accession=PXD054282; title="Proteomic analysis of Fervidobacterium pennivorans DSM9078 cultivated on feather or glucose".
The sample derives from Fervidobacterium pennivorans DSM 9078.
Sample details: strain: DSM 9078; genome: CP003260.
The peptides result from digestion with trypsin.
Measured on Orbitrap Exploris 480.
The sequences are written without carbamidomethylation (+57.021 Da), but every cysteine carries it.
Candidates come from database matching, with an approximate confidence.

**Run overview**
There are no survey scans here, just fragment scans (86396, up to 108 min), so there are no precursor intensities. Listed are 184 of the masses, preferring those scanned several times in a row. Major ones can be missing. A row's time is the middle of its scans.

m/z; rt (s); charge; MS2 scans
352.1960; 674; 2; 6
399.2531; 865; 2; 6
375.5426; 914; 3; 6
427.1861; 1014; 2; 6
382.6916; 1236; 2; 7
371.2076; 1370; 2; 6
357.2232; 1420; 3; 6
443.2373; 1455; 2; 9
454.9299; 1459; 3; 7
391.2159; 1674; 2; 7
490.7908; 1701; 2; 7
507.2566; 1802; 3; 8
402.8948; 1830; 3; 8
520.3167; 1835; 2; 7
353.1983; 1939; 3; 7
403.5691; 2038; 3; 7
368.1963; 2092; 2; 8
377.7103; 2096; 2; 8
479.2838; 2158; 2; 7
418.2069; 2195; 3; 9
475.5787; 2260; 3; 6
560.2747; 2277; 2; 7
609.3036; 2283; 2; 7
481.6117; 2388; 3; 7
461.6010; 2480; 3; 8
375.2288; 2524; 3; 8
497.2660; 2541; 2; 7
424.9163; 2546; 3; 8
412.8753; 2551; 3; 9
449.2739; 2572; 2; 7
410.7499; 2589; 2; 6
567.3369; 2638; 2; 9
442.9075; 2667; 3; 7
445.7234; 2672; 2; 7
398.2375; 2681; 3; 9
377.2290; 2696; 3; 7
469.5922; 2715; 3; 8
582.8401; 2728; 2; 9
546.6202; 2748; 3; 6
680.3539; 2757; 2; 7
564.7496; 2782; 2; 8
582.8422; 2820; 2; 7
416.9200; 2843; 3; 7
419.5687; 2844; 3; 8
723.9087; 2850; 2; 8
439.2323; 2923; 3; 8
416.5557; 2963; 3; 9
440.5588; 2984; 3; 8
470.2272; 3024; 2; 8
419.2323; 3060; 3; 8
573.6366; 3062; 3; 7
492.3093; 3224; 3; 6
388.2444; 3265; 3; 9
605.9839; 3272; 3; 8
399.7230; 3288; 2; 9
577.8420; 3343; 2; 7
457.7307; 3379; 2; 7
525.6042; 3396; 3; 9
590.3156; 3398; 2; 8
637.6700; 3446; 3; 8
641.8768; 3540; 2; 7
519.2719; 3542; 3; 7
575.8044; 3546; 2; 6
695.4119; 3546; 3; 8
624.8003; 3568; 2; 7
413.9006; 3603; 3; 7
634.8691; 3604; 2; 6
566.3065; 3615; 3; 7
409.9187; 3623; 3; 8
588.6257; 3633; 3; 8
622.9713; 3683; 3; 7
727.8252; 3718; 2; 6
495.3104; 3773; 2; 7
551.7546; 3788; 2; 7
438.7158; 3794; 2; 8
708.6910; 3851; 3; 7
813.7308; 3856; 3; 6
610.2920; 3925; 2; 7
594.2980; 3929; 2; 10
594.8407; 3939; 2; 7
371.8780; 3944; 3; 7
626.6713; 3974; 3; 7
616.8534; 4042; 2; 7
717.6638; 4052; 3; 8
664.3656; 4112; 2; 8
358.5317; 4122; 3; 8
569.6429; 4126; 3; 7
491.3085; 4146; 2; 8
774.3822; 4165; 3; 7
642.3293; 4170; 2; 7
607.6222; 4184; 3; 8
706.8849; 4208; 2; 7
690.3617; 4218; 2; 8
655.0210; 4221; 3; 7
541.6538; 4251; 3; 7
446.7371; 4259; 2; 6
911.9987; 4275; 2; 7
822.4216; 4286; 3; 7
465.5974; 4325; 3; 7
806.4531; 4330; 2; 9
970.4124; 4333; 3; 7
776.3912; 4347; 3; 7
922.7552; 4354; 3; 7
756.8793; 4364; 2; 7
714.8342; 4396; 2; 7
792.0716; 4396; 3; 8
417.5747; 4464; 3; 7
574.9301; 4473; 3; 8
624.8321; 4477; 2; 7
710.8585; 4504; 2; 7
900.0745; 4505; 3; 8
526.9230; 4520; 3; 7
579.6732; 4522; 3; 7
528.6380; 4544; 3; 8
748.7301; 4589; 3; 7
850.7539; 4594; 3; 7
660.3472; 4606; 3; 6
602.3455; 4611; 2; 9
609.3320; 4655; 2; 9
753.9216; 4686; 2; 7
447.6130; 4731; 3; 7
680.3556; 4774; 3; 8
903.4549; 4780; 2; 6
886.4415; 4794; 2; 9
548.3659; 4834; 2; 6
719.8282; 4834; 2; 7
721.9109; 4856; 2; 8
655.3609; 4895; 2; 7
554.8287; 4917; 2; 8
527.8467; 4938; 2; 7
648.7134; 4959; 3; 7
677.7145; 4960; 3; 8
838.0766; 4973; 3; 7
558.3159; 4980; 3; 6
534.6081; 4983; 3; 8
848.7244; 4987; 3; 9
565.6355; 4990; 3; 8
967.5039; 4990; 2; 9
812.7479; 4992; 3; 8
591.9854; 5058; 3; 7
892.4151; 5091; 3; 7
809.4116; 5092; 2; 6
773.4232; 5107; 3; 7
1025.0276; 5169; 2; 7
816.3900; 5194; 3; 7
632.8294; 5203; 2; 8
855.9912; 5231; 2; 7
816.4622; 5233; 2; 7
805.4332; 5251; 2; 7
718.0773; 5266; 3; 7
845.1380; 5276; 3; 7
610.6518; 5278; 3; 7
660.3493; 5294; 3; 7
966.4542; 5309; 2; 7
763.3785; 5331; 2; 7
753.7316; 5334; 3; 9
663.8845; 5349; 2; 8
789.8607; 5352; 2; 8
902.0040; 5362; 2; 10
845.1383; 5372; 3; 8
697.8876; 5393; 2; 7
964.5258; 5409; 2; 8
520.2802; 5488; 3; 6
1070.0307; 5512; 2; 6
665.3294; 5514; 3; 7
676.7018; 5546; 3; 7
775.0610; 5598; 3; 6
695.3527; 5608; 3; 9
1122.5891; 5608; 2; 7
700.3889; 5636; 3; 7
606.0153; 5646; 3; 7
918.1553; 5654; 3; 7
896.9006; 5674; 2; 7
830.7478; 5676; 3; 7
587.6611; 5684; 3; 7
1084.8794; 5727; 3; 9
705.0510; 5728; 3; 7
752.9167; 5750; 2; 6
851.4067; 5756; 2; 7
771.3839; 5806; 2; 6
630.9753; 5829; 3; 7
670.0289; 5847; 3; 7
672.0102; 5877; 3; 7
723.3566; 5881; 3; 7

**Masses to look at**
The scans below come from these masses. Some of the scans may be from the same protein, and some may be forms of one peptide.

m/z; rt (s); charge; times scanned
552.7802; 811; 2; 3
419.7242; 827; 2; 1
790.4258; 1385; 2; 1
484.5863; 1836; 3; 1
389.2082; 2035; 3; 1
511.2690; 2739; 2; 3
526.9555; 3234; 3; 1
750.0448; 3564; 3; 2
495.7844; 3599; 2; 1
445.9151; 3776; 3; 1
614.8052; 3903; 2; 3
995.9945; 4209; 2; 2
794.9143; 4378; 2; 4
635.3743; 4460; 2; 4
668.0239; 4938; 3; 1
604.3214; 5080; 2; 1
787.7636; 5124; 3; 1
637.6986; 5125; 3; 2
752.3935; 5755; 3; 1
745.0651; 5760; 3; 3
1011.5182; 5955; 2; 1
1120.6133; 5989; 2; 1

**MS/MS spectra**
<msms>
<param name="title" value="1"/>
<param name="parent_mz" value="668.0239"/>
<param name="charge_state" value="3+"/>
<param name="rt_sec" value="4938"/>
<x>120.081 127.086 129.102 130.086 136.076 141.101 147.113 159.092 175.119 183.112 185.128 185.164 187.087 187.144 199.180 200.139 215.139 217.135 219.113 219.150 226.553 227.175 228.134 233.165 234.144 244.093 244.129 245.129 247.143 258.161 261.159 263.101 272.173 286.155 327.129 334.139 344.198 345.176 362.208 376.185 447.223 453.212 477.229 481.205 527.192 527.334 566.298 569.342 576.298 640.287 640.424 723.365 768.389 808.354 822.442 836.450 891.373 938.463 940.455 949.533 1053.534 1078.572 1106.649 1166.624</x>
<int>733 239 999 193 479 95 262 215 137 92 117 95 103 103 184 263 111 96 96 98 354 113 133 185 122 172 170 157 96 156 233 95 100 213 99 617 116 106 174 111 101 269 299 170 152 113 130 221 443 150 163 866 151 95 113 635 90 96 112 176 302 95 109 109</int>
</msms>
Peak annotations:
147.113 y1 +K
234.144 y2 +S
477.229 y4 +DQ
576.298 y5 +V
723.365 y6 +F
836.450 y7 +I
949.533 y8 +I
1078.572 y9 +E
286.155 b2 +VW
527.334 b4 +KI
1053.534 b9
1166.624 b10 +I
129.102 y1-H2O
130.086 y1-NH3
345.176 y3-NH3
258.161 a2
199.180 int. II-CO
219.150 int. FV-CO
227.175 int. II
233.165 int. IF-CO
244.093 int. DQ
247.143 int. FV
261.159 int. IF
327.129 int. PND
120.081 imm. F
159.092 imm. W
Peptide: VWKIPNDAEIIFVDQSK
Match confidence: 99%

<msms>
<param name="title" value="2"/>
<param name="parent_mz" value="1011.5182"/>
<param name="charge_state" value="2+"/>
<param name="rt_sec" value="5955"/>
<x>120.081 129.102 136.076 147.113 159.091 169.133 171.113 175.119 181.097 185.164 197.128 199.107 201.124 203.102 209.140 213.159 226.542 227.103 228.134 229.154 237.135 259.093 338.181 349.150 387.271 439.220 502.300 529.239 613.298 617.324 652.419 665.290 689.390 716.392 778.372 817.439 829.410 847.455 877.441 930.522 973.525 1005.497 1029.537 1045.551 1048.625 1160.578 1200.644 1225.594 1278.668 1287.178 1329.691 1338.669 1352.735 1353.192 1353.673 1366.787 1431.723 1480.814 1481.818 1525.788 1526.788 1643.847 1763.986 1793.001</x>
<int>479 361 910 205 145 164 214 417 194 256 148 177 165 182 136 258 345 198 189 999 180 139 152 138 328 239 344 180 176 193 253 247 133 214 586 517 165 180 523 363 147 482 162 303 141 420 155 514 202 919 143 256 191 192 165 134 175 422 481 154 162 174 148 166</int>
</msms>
Peak annotations:
147.113 y1 +K
689.390 y6
973.525 y9 +NAV
1200.644 y11 +NL
1329.691 y12 +E
129.102 y1-H2O
529.239 b5-NH3
120.081 imm. F
Peptide: QGVNFFENLNAVLQEATK
Match confidence: 70%

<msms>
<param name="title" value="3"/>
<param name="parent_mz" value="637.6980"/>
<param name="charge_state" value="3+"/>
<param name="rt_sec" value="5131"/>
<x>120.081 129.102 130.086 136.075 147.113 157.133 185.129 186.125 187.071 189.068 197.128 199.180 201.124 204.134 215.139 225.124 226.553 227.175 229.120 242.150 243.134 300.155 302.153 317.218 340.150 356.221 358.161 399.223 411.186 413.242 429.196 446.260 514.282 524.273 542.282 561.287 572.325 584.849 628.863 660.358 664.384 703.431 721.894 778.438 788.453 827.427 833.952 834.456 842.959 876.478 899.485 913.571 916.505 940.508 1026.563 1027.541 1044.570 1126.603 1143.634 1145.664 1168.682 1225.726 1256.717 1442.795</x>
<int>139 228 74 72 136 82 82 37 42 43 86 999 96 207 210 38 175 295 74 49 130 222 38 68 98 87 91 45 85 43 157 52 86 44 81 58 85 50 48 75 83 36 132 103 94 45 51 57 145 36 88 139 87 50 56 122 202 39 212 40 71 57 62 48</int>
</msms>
Peak annotations:
147.113 y1 +K
204.134 y2 +G
317.218 y3 +L
446.260 y4 +E
561.287 y5 +D
660.358 y6 +V
788.453 y7 +K
916.505 y8 +Q
1044.570 y9 +Q
1143.634 y10 +V
572.325 y10(2+)
1256.717 y11 +L
628.863 y11(2+)
664.384 y12(2+) +A
1442.795 y13 +D
721.894 y13(2+)
778.438 y14(2+) +I
842.959 y15(2+) +E
227.175 b2 +LI
356.221 b3 +E
129.102 y1-H2O
130.086 y1-NH3
186.125 y2-H2O
1026.563 y9-H2O
1027.541 y9-NH3
514.282 y9-NH3(2+)
1126.603 y10-NH3
833.952 y15-H2O(2+)
834.456 y15-NH3(2+)
199.180 a2
187.071 int. DA
201.124 int. ID-CO
215.139 int. IE-CO
225.124 int. IE-H2O
229.120 int. ID
243.134 int. IE
340.150 int. EID-H2O
358.161 int. EID
399.223 int. DALV
429.196 int. EIDA
Peptide: LIEIDALVQQKVDELGK
Match confidence: 99%
Probably co-isolated: IADIEVTLDIHDSDILK (3+, m/z 637.34): b2 185.129, b3 300.155, b4 413.242, b5 542.282, y7 827.427, y8 940.508

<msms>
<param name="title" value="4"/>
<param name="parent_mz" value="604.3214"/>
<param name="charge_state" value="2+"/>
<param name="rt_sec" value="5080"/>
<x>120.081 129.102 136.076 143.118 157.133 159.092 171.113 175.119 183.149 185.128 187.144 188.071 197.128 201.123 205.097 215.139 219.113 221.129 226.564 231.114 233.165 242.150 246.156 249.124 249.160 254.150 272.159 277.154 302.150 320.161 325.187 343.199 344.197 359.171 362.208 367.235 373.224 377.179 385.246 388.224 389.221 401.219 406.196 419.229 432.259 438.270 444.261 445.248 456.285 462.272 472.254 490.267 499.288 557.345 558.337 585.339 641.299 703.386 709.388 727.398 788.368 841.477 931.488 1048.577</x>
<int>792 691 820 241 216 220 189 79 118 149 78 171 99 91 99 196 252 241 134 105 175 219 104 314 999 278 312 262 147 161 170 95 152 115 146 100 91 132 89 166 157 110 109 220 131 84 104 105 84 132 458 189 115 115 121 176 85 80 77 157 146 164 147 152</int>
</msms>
Peak annotations:
205.097 y1 +W
432.259 y3 +KV
931.488 y8
277.154 b2 +YI
406.196 b3 +E
249.160 a2
136.076 imm. Y
159.092 imm. W
Peptide: YIEVDGVKVW
Match confidence: 65%

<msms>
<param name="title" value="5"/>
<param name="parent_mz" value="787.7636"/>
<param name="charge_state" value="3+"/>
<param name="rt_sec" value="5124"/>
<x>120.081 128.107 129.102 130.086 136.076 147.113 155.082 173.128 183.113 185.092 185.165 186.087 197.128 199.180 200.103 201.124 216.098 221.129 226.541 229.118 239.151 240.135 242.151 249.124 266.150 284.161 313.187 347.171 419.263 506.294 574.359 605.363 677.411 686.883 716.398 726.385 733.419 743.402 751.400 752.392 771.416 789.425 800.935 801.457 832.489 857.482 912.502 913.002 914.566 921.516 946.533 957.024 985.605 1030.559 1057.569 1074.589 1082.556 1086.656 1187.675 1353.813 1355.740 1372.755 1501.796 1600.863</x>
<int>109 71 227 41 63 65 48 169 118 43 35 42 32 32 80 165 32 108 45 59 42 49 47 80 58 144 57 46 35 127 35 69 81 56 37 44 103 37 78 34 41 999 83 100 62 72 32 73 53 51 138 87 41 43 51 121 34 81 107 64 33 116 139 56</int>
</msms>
Peak annotations:
147.113 y1 +K
419.263 y4 +GSK
506.294 y5 +S
605.363 y6 +V
733.419 y7 +Q
832.489 y8 +V
946.533 y9 +N
1074.589 y10 +Q
1187.675 y11 +L
1372.755 y13 +GQ
686.883 y13(2+)
1501.796 y14 +E
751.400 y14(2+)
1600.863 y15 +V
800.935 y15(2+)
857.482 y16(2+) +L
921.516 y17(2+) +Q
957.024 y18(2+) +A
1030.559 y19(2+) +F
201.124 b2 +VT
129.102 y1-H2O
130.086 y1-NH3
716.398 y7-NH3
1057.569 y10-NH3
1355.740 y13-NH3
912.502 y17-H2O(2+)
913.002 y17-NH3(2+)
183.113 b2-H2O
284.161 b3-H2O
743.402 b7-H2O
173.128 a2
186.087 int. GQ
200.103 int. AQ
221.129 int. TF-CO
229.118 int. VE
242.151 int. QL
249.124 int. TF
313.187 int. AQL
347.171 int. FAQ
120.081 imm. F
Peptide: VTTFAQLVEGQLQNVQVSGSKK
Match confidence: 99%

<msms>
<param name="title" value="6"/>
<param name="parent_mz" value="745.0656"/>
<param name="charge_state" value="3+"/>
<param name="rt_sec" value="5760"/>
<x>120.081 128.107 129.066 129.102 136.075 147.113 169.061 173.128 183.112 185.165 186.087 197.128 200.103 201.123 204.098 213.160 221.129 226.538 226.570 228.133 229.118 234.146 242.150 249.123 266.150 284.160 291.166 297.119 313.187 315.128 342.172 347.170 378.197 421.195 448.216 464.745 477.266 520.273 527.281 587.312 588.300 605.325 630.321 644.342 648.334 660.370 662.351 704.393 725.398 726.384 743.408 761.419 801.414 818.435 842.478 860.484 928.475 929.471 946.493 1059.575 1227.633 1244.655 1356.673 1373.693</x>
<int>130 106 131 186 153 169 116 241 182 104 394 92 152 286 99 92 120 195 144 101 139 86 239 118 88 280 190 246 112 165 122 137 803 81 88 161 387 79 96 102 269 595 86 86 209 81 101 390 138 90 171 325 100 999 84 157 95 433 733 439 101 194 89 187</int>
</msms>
Against scan 5, this peptide measures about 128.09 Da lighter. Recurring here: scan 5's b2 and y1. Shifted by that mass: that scan's y4 to 291.166 (y3 here), y5 to 378.197 (y4 here), y6 to 477.266 (y5 here), y7 to 605.325 (y6 here), y8 to 704.393 (y7 here).
Peak annotations:
147.113 y1 +K
234.146 y2 +S
291.166 y3 +G
378.197 y4 +S
477.266 y5 +V
605.325 y6 +Q
704.393 y7 +V
818.435 y8 +N
946.493 y9 +Q
1059.575 y10 +L
1244.655 y12 +GQ
1373.693 y13 +E
201.123 b2 +VT
520.273 b5 +TFA
648.334 b6 +Q
761.419 b7 +L
860.484 b8 +V
129.102 y1-H2O
587.312 y6-H2O
588.300 y6-NH3
801.414 y8-NH3
928.475 y9-H2O
929.471 y9-NH3
464.745 y9-H2O(2+)
1227.633 y12-NH3
1356.673 y13-NH3
183.112 b2-H2O
284.160 b3-H2O
630.321 b6-H2O
743.408 b7-H2O
842.478 b8-H2O
173.128 a2
185.165 int. LV-CO
186.087 int. GQ
200.103 int. AQ
213.160 int. LV
221.129 int. TF-CO
228.133 int. VQ
229.118 int. VE
242.150 int. QL
249.123 int. TF
297.119 int. EGQ-H2O
313.187 int. AQL
315.128 int. EGQ
347.170 int. FAQ
448.216 int. TFAQ
120.081 imm. F
Peptide: VTTFAQLVEGQLQNVQVSGSK
Match confidence: 99%

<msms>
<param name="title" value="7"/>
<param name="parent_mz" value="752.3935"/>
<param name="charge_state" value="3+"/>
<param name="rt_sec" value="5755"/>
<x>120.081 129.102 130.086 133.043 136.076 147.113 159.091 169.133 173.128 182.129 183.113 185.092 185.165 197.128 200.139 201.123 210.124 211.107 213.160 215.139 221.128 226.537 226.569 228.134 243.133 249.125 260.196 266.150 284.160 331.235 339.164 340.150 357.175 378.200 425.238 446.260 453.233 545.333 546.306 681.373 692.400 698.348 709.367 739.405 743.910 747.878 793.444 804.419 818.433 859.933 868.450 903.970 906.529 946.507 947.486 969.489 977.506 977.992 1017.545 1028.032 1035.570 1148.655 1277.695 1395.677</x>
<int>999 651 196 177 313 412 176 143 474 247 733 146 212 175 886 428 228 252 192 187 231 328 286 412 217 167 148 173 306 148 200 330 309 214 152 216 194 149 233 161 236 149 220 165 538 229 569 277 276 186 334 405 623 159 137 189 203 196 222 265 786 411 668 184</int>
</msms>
Against scan 6, the neutral mass is about 21.98 Da heavier. Shared peaks include scan 6's b2, y1, y4, y8 and y9. Shifted by that mass: scan 6's y13 to 1395.677.
Peak annotations:
147.113 y1 +K
378.200 y4 +SGS
818.433 y8
946.507 y9 +Q
1395.677 y13
698.348 y13(2+)
747.878 y14(2+) +V
804.419 y15(2+) +L
868.450 y16(2+) +Q
903.970 y17(2+) +A
977.506 y18(2+) +F
1028.032 y19(2+) +T
201.123 b2 +VT
129.102 y1-H2O
130.086 y1-NH3
859.933 y16-NH3(2+)
183.113 b2-H2O
284.160 b3-H2O
173.128 a2
120.081 imm. F
Peptide: VTTFAQLVEGQLQNVQVSGSK + a sodium ion in place of a proton (+21.982 Da) (site open)
Match confidence: 90%

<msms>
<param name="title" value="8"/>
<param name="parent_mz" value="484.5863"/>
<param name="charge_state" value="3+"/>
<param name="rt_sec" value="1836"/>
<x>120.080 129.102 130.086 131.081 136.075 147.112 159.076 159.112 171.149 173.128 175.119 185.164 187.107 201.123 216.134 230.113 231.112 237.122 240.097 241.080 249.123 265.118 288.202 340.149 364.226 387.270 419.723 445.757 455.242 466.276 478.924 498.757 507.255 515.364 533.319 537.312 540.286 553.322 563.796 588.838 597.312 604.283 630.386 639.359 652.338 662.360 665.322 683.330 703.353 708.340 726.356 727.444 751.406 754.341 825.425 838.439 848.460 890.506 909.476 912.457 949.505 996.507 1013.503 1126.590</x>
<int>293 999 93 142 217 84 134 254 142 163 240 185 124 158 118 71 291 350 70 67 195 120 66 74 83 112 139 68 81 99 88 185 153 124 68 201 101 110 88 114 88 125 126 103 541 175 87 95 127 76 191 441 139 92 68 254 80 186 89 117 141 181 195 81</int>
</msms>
Peak annotations:
175.119 y1 +R
466.276 y3 +YK
537.312 y4 +A
652.338 y5 +D
751.406 y6 +V
838.439 y7 +S
419.723 y7(2+)
909.476 y8 +A
455.242 y8(2+)
996.507 y9 +S
498.757 y9(2+)
240.097 b2-H2O
241.080 b2-NH3
340.149 b3-NH3
683.330 b7-H2O
230.113 a2
136.075 imm. Y
Peptide: QEVVSASVDAYKR
Match confidence: 99%

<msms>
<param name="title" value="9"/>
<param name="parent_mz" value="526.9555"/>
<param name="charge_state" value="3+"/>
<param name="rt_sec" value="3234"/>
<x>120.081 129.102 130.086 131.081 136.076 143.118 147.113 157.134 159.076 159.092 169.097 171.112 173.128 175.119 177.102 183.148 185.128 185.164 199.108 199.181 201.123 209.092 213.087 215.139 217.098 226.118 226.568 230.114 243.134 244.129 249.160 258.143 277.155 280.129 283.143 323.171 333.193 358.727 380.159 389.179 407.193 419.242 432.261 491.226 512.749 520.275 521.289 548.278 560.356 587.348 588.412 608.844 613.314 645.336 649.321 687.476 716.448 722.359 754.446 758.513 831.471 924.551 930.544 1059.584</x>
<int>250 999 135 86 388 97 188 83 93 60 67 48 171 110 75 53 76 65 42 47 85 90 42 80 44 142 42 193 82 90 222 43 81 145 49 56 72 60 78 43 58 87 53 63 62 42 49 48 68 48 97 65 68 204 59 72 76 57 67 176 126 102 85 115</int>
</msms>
Peak annotations:
147.113 y1 +K
333.193 y2 +W
432.261 y3 +V
560.356 y4 +K
716.448 y6 +GV
358.727 y6(2+)
831.471 y7 +D
930.544 y8 +V
1059.584 y9 +E
244.129 b2 +DK
407.193 b3 +Y
520.275 b4 +I
649.321 b5 +E
129.102 y1-H2O
130.086 y1-NH3
226.118 b2-H2O
389.179 b3-H2O
136.076 imm. Y
159.092 imm. W
Peptide: DKYIEVDGVKVWK
Match confidence: 99%

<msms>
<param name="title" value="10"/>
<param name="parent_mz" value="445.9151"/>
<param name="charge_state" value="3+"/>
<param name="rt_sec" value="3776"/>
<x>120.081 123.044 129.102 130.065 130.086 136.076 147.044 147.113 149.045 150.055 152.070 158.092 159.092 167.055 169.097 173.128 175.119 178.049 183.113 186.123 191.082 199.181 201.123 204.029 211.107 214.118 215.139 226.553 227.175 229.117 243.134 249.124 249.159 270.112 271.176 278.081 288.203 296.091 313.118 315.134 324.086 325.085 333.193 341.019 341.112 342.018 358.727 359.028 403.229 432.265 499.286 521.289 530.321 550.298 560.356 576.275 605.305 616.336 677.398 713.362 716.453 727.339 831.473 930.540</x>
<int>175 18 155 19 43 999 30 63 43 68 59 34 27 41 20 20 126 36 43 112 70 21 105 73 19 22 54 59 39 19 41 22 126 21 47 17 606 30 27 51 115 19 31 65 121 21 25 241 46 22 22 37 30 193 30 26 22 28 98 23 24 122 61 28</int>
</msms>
Against scan 9, the neutral mass is about 243.12 Da lighter. The peaks in common include scan 9's y1, y2, y3, y4, y6, y6(2+), y7 and y8.
Peak annotations:
147.113 y1 +K
333.193 y2 +W
432.265 y3 +V
560.356 y4 +K
716.453 y6 +GV
358.727 y6(2+)
831.473 y7 +D
930.540 y8 +V
129.102 y1-H2O
130.086 y1-NH3
521.289 y9-H2O(2+)
249.159 a2
136.076 imm. Y
159.092 imm. W
Peptide: YIEVDGVKVWK
Match confidence: 99%

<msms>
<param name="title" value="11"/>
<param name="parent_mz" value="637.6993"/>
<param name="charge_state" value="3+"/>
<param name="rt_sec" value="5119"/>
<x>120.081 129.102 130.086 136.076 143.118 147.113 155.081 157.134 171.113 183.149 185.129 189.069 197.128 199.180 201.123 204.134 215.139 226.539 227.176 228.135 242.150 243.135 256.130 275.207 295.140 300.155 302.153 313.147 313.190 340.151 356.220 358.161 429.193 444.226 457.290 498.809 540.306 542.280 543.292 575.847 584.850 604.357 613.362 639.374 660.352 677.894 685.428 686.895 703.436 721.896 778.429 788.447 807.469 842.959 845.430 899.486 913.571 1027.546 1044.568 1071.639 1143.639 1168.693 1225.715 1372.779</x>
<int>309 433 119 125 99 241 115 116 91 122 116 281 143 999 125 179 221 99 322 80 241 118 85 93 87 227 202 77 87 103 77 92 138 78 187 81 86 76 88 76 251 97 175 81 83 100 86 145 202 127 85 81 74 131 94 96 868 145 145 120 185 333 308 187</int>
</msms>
Same precursor as scan 3 and at about the same time. Recurring here: that scan's y1, y2, y6, y7, y9, y10, y13(2+) and y15(2+).
Peak annotations:
147.113 y1 +K
204.134 y2 +G
660.352 y6
788.447 y7 +K
1044.568 y9 +QQ
1143.639 y10 +V
721.896 y13(2+) +DAL
842.959 y15(2+) +EI
227.176 b2 +LI
356.220 b3 +E
129.102 y1-H2O
130.086 y1-NH3
1027.546 y9-NH3
199.180 a2
300.155 int. IDA
340.151 int. EID-H2O
358.161 int. EID
Peptide: LIEIDALVQQKVDELGK
Match confidence: 99%

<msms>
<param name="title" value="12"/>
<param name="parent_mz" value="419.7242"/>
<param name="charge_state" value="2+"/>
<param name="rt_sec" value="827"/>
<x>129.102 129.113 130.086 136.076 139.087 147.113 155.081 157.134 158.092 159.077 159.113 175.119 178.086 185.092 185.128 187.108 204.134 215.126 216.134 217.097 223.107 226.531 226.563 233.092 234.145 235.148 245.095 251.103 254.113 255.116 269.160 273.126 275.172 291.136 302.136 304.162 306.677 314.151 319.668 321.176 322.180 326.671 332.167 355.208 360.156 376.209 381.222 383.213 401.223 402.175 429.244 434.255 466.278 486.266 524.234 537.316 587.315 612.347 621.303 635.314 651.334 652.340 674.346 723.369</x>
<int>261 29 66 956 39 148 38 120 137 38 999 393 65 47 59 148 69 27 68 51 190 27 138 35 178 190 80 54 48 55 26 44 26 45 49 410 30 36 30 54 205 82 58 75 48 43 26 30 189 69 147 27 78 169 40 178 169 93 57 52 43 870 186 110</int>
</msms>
Compared with scan 8, this peptide measures about 613.30 Da lighter. Recurring here: scan 8's y1, y3, y4 and y5.
Peak annotations:
175.119 y1 +R
466.278 y3 +YK
537.316 y4 +A
269.160 y4(2+)
652.340 y5 +D
326.671 y5(2+)
376.209 y6(2+) +V
187.108 b2 +SV
302.136 b3 +D
158.092 y1-NH3
635.314 y5-NH3
159.113 a2
129.113 imm. R
136.076 imm. Y
Peptide: SVDAYKR
Match confidence: 95%

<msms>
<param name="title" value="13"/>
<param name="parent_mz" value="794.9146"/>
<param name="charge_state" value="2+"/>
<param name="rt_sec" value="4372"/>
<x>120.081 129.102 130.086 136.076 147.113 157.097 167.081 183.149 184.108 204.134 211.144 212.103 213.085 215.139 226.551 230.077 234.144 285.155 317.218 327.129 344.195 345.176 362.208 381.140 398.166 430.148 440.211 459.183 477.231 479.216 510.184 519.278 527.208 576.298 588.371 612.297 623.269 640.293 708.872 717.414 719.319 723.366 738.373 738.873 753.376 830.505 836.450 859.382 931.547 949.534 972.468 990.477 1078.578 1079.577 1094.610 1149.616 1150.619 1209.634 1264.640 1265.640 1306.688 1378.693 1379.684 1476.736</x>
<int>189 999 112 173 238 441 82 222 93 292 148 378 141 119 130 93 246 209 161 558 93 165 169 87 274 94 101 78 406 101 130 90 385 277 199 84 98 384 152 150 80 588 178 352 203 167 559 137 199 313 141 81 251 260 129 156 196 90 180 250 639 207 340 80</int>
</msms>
Relative to scan 1, this peptide measures about 413.24 Da lighter. Shared peaks include scan 1's y1, y2, y4, y5, y6, y7, y8 and y9. Moved by the same mass: that scan's b9 to 640.293 (b6 here), b10 to 753.376 (b7 here).
Peak annotations:
147.113 y1 +K
234.144 y2 +S
477.231 y4 +DQ
576.298 y5 +V
723.366 y6 +F
836.450 y7 +I
949.534 y8 +I
1078.578 y9 +E
1149.616 y10 +A
1264.640 y11 +D
1378.693 y12 +N
738.373 y13(2+) +P
211.144 b2 +IP
440.211 b4 +ND
640.293 b6 +AE
753.376 b7 +I
129.102 y1-H2O
130.086 y1-NH3
344.195 y3-H2O
345.176 y3-NH3
623.269 b6-NH3
183.149 a2
612.297 a6
327.129 int. PND
398.166 int. PNDA
527.208 int. PNDAE
120.081 imm. F
1079.577 y9 iso1
1150.619 y10 iso1
1265.640 y11 iso1
1379.684 y12 iso1
Peptide: IPNDAEIIFVDQSK
Match confidence: 99%

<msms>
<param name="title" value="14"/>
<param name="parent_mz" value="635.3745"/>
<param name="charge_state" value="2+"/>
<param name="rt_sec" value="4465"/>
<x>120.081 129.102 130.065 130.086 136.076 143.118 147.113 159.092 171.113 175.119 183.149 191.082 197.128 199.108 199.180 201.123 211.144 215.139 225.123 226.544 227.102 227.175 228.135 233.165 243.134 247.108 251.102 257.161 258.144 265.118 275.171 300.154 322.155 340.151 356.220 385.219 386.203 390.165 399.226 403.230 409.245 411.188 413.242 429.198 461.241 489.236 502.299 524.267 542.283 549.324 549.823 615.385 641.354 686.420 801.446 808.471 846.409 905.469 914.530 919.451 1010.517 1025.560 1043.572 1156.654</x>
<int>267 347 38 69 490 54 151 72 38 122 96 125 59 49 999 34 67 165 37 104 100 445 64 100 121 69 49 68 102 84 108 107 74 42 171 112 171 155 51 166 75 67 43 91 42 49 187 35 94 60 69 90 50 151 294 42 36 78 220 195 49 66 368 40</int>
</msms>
Relative to scan 3, the neutral mass is about 641.34 Da lighter. The peaks in common include that scan's b2, b3 and y1. Moved by the same mass: that scan's y8 to 275.171 (y2 here), y9 to 403.230 (y3 here), y10 to 502.299 (y4 here), y11 to 615.385 (y5 here), y13 to 801.446 (y7 here).
Peak annotations:
147.113 y1 +K
275.171 y2 +Q
403.230 y3 +Q
502.299 y4 +V
615.385 y5 +L
686.420 y6 +A
801.446 y7 +D
914.530 y8 +I
1043.572 y9 +E
1156.654 y10 +I
227.175 b2 +LI
356.220 b3 +E
129.102 y1-H2O
130.086 y1-NH3
257.161 y2-H2O
258.144 y2-NH3
385.219 y3-H2O
386.203 y3-NH3
1025.560 y9-H2O
199.180 a2
215.139 int. IE-CO
225.123 int. IE-H2O
228.135 int. VQ
243.134 int. IE
300.154 int. IDA
399.226 int. DALV
413.242 int. IDAL
429.198 int. EIDA
Peptide: LIEIDALVQQK
Match confidence: 99%

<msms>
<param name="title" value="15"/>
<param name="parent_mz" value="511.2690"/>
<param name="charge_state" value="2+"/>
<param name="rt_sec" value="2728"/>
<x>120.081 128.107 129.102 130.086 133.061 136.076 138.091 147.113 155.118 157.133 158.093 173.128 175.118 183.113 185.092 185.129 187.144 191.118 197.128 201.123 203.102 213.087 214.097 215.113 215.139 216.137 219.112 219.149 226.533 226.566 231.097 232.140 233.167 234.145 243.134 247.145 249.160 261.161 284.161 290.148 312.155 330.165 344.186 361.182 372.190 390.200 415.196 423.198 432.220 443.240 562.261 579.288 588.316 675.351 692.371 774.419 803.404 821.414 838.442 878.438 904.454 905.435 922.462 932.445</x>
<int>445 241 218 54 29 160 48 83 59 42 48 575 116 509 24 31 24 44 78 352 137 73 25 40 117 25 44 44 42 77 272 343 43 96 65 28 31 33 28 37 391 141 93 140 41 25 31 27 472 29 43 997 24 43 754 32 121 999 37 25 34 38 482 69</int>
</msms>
Peak annotations:
175.118 y1 +R
232.140 y2 +G
361.182 y3 +E
432.220 y4 +A
579.288 y5 +F
290.148 y5(2+)
692.371 y6 +L
821.414 y7 +E
922.462 y8 +T
201.123 b2 +VT
330.165 b3 +E
158.093 y1-NH3
215.113 y2-NH3
415.196 y4-NH3
562.261 y5-NH3
675.351 y6-NH3
803.404 y7-H2O
904.454 y8-H2O
905.435 y8-NH3
183.113 b2-H2O
312.155 b3-H2O
173.128 a2
191.118 int. FA-CO
203.102 int. TE-CO
213.087 int. TE-H2O
215.139 int. EL-CO
219.112 int. FA
231.097 int. TE
233.167 int. LF-CO
243.134 int. EL
261.161 int. LF
372.190 int. ELF-H2O
390.200 int. ELF
120.081 imm. F
Peptide: VTELFAEGR
Match confidence: 99%

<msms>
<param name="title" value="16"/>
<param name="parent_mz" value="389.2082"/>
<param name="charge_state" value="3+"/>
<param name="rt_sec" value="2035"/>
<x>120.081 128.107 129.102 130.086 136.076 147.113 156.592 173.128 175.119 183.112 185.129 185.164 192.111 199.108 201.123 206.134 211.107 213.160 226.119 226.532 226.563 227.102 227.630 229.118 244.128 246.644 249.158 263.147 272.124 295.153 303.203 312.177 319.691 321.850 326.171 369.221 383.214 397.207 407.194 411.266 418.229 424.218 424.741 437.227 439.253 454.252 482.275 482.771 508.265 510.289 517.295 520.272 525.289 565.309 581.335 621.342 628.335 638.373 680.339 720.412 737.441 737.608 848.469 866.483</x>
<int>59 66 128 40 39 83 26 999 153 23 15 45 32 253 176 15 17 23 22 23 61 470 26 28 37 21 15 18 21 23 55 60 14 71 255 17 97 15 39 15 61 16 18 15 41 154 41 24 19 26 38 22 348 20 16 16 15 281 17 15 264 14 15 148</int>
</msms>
Compared with scan 9, this peptide measures about 413.24 Da lighter. The peaks in common include that scan's b2, b3, b4 and y1. Moved by the same mass: that scan's y6 to 303.203 (y3 here), y7 to 418.229 (y4 here), y8 to 517.295 (y5 here).
Peak annotations:
147.113 y1 +K
303.203 y3 +GV
418.229 y4 +D
517.295 y5 +V
244.128 b2 +DK
407.194 b3 +Y
520.272 b4 +I
129.102 y1-H2O
130.086 y1-NH3
628.335 y6-H2O
226.119 b2-H2O
227.102 b2-NH3
136.076 imm. Y
Peptide: DKYIEVDGVK
Match confidence: 99%

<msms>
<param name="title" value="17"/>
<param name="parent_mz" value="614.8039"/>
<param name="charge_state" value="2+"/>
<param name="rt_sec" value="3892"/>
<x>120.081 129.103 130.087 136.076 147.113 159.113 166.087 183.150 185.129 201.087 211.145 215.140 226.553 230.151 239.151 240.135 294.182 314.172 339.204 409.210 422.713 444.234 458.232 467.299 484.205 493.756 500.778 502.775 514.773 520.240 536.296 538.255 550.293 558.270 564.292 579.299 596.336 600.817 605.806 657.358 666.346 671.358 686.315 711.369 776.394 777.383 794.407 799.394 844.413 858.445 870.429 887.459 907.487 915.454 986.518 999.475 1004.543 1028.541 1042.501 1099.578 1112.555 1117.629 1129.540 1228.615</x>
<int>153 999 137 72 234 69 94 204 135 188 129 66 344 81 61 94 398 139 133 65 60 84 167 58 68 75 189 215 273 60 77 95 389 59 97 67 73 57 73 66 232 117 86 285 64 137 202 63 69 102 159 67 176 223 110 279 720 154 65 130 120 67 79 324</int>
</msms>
Peak annotations:
147.113 y1 +K
1042.501 y9
1129.540 y10 +S
129.103 y1-H2O
130.087 y1-NH3
458.232 y4-NH3
159.113 a2
605.806 parent-H2O(2+)
120.081 imm. F
136.076 imm. Y
Peptide: VSGAYEFAAWK
Match confidence: 90%

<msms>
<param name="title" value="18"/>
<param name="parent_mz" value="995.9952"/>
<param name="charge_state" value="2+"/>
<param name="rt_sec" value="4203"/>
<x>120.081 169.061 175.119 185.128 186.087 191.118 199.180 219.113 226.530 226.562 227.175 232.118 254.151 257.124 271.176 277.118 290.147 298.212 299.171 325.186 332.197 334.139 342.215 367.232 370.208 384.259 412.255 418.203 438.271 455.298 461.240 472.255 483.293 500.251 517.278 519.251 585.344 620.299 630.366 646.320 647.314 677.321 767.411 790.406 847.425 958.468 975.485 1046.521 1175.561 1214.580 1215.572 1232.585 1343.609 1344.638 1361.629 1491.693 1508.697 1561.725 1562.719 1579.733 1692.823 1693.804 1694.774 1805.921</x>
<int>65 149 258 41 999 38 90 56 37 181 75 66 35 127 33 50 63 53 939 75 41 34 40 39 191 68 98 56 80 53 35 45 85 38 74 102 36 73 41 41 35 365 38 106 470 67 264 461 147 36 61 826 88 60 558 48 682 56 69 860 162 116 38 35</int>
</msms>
Peak annotations:
175.119 y1 +R
290.147 y2 +D
418.203 y3 +Q
519.251 y4 +T
620.299 y5 +T
677.321 y6 +G
790.406 y7 +L
847.425 y8 +G
975.485 y9 +Q
1046.521 y10 +A
1175.561 y11 +E
1232.585 y12 +G
1361.629 y13 +E
1508.697 y14 +F
1579.733 y15 +A
1692.823 y16 +I
186.087 b2 +GQ
299.171 b3 +L
412.255 b4 +I
483.293 b5 +A
630.366 b6 +F
1214.580 y12-H2O
1343.609 y13-H2O
1561.725 y15-H2O
1562.719 y15-NH3
169.061 b2-NH3
271.176 a3
384.259 a4
455.298 a5
185.128 int. IA
191.118 int. AF-CO
199.180 int. LI-CO
219.113 int. AF
227.175 int. LI
257.124 int. AQG
277.118 int. FE
298.212 int. LIA
332.197 int. IAF
334.139 int. FEG
370.208 int. AQGL
461.240 int. IAFE
120.081 imm. F
Peptide: GQLIAFEGEAQGLGTTQDR
Match confidence: 99%

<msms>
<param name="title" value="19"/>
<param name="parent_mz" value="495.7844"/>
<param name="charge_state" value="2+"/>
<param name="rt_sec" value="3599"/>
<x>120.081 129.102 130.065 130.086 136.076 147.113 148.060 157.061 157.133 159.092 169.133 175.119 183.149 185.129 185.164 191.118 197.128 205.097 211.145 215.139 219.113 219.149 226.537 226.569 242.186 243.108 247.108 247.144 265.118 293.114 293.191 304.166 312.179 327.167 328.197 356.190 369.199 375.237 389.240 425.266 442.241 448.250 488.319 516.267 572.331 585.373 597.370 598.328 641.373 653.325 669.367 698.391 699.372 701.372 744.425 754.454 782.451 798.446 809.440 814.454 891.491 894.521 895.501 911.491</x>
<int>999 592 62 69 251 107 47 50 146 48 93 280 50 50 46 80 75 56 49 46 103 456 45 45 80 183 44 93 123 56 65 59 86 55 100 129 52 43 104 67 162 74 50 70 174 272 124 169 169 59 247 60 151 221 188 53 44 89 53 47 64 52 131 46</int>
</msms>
Peak annotations:
175.119 y1 +R
375.237 y3 +VT
488.319 y4 +L
585.373 y5 +P
293.191 y5(2+)
293.114 b2 +EY
598.328 b5-H2O
798.446 b7-H2O
265.118 a2
136.076 imm. Y
Peptide: EYLPLVTR
Match confidence: 98%

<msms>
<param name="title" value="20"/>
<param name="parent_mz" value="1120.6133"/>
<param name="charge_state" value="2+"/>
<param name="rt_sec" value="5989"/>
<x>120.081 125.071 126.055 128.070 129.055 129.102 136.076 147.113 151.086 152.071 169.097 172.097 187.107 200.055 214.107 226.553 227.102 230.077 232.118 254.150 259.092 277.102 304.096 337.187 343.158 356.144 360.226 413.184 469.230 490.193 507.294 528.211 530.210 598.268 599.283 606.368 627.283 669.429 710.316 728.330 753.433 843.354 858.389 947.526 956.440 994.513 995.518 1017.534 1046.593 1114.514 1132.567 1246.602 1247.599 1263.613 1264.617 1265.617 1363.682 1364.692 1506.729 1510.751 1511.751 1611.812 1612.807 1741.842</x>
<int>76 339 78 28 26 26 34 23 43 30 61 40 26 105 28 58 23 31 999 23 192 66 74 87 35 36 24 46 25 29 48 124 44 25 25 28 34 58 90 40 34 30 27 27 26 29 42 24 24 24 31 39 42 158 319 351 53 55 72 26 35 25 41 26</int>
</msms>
Peak annotations:
147.113 y1 +K
669.429 y6
947.526 y8 +YD
1046.593 y9 +V
230.077 b2 +DN
343.158 b3 +L
129.102 y1-H2O
136.076 imm. Y
Peptide: DNLVYTYVLLVYDPAQILK
Match confidence: 90%

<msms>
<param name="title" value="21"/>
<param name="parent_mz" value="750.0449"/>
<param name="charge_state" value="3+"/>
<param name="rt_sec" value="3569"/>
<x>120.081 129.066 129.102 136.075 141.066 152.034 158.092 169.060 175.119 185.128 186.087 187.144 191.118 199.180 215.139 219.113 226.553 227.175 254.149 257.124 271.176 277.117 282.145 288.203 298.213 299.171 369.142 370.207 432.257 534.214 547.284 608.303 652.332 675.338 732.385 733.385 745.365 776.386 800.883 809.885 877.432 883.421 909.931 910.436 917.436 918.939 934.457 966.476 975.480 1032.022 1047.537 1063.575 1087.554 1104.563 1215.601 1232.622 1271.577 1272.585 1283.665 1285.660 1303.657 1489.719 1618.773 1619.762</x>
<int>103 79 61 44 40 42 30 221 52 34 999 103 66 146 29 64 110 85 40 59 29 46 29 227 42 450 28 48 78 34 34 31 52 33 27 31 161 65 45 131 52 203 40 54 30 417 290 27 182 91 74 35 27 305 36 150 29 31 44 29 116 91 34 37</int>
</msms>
Relative to scan 18, the neutral mass is about 257.14 Da heavier. Shared peaks include that scan's b2 and b3. Moved by the same mass: scan 18's y1 to 432.257 (y3 here), y2 to 547.284 (y4 here), y3 to 675.338 (y5 here), y4 to 776.386 (y6 here), y5 to 877.432 (y7 here).
Peak annotations:
432.257 y3 +REK
547.284 y4 +D
675.338 y5 +Q
776.386 y6 +T
877.432 y7 +T
934.457 y8 +G
1047.537 y9 +L
1104.563 y10 +G
1232.622 y11 +Q
1303.657 y12 +A
652.332 y12(2+)
1489.719 y14 +GE
745.365 y14(2+)
1618.773 y15 +E
809.885 y15(2+)
883.421 y16(2+) +F
918.939 y17(2+) +A
975.480 y18(2+) +I
1032.022 y19(2+) +L
186.087 b2 +GQ
299.171 b3 +L
129.102 y1-H2O
917.436 y8-NH3
1215.601 y11-NH3
608.303 y11-NH3(2+)
800.883 y15-H2O(2+)
909.931 y17-H2O(2+)
966.476 y18-H2O(2+)
169.060 b2-NH3
282.145 b3-NH3
158.092 a2
271.176 a3
185.128 int. IA
191.118 int. AF-CO
199.180 int. LI-CO
219.113 int. AF
227.175 int. LI
257.124 int. AQG
277.117 int. FE
298.213 int. LIA
370.207 int. AQGL
120.081 imm. F
910.436 y17-H2O(2+) iso1
Peptide: GQLIAFEGEAQGLGTTQDREK
Match confidence: 99%

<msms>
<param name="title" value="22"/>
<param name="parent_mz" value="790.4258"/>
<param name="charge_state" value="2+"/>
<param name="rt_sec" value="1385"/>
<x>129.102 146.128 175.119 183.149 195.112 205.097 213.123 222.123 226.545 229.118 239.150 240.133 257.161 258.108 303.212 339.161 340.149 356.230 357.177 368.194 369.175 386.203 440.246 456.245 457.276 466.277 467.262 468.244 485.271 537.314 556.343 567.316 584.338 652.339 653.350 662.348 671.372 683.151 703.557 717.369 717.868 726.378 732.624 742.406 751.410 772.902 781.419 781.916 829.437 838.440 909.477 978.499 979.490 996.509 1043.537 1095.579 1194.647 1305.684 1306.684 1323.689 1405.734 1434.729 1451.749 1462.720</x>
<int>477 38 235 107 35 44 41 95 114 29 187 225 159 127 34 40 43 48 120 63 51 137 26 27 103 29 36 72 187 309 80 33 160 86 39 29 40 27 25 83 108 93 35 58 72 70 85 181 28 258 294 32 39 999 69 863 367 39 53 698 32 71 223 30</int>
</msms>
Against scan 8, this peptide measures about 128.10 Da heavier. The peaks in common include scan 8's y1, y3, y4, y5, y6, y7, y8 and y9.
Peak annotations:
175.119 y1 +R
303.212 y2 +K
466.277 y3 +Y
537.314 y4 +A
652.339 y5 +D
751.410 y6 +V
838.440 y7 +S
909.477 y8 +A
996.509 y9 +S
1095.579 y10 +V
1194.647 y11 +V
1323.689 y12 +E
662.348 y12(2+)
1451.749 y13 +Q
726.378 y13(2+)
257.161 b2 +KQ
386.203 b3 +E
485.271 b4 +V
584.338 b5 +V
671.372 b6 +S
742.406 b7 +A
829.437 b8 +S
1043.537 b10 +VD
1405.734 b13 +AYK
978.499 y9-H2O
979.490 y9-NH3
1305.684 y12-H2O
1434.729 y13-NH3
717.369 y13-H2O(2+)
717.868 y13-NH3(2+)
239.150 b2-H2O
240.133 b2-NH3
368.194 b3-H2O
369.175 b3-NH3
467.262 b4-H2O
468.244 b4-NH3
567.316 b5-NH3
456.245 b9-NH3(2+)
457.276 a4
556.343 a5
781.419 parent-H2O(2+)
781.916 parent-NH3(2+)
229.118 int. EV
258.108 int. QE
357.177 int. QEV
1306.684 y12-H2O iso1
Peptide: KQEVVSASVDAYKR
Match confidence: 99%

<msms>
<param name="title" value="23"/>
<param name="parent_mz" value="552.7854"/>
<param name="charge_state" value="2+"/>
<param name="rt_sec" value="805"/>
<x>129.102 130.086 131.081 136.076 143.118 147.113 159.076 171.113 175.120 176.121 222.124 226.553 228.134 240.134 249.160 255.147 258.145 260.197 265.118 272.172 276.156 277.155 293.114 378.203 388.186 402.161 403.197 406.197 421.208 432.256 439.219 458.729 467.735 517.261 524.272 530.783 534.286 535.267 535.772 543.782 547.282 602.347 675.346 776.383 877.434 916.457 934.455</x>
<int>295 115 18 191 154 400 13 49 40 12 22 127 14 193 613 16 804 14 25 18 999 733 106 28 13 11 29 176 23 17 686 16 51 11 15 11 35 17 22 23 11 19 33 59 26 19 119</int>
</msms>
Against scan 21, the neutral mass is about 1143.56 Da lighter. Shared peaks include scan 21's y3, y4, y5, y6, y7 and y8.
Peak annotations:
147.113 y1 +K
276.156 y2 +E
432.256 y3 +R
547.282 y4 +D
675.346 y5 +Q
776.383 y6 +T
877.434 y7 +T
439.219 y7(2+)
934.455 y8 +G
467.735 y8(2+)
524.272 y9(2+) +L
171.113 b2 +GL
228.134 b3 +G
129.102 y1-H2O
130.086 y1-NH3
258.145 y2-H2O
916.457 y8-H2O
458.729 y8-H2O(2+)
143.118 a2
543.782 parent-H2O(2+)
131.081 int. GT-CO
159.076 int. GT
Peptide: GLGTTQDREK
Match confidence: 99%

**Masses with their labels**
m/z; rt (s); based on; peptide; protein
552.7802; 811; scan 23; GLGTTQDREK; Uncharacterized protein (H9UBZ9)
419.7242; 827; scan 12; SVDAYKR; Uncharacterized protein (H9UBZ9)
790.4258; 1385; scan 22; KQEVVSASVDAYKR; Uncharacterized protein (H9UBZ9)
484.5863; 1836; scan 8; QEVVSASVDAYKR; Uncharacterized protein (H9UBZ9)
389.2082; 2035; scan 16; DKYIEVDGVK; Uncharacterized protein (H9UBZ9)
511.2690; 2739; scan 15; VTELFAEGR; Uncharacterized protein (H9UBZ9)
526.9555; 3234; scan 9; DKYIEVDGVKVWK; Uncharacterized protein (H9UBZ9)
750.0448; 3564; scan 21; GQLIAFEGEAQGLGTTQDREK; Uncharacterized protein (H9UBZ9)
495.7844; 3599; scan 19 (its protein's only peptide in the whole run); EYLPLVTR; RNA polymerase, sigma 28 subunit, SigD/FliA/WhiG (H9U9Z0) (rests on one peptide)
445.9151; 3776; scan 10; YIEVDGVKVWK; Uncharacterized protein (H9UBZ9)
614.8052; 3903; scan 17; VSGAYEFAAWK; Uncharacterized protein (H9UBZ9)
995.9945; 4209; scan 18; GQLIAFEGEAQGLGTTQDR; Uncharacterized protein (H9UBZ9)
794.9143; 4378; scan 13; IPNDAEIIFVDQSK; Uncharacterized protein (H9UBZ9)
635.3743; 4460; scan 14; LIEIDALVQQK; Uncharacterized protein (H9UBZ9)
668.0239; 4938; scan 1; VWKIPNDAEIIFVDQSK; Uncharacterized protein (H9UBZ9)
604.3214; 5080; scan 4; YIEVDGVKVW (uncertain); Uncharacterized protein (H9UBZ9), if the peptide is right
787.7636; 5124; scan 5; VTTFAQLVEGQLQNVQVSGSKK; Uncharacterized protein (H9UBZ9)
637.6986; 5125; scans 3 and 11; LIEIDALVQQKVDELGK; Uncharacterized protein (H9UBZ9)
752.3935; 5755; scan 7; VTTFAQLVEGQLQNVQVSGSK with a sodium ion in place of a proton (+21.982 Da) (unlocalised); Uncharacterized protein (H9UBZ9)
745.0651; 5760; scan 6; VTTFAQLVEGQLQNVQVSGSK; Uncharacterized protein (H9UBZ9)
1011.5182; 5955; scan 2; QGVNFFENLNAVLQEATK (uncertain); Uncharacterized protein (H9UBZ9), if the peptide is right
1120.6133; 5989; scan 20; DNLVYTYVLLVYDPAQILK; Uncharacterized protein (H9UBZ9)

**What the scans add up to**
- Scans 1, 3, 5, 6, 7, 8, 9, 10, 11, 12, 13, 14, 15, 16, 17, 18, 20, 21, 22 and 23: 18 peptides of Uncharacterized protein (Ferpe_0931, H9UBZ9). These scans cover residues 29-55, 66-86, 103-157 and 161-196 of its 221 residues. Scans 2 and 4 may belong here too.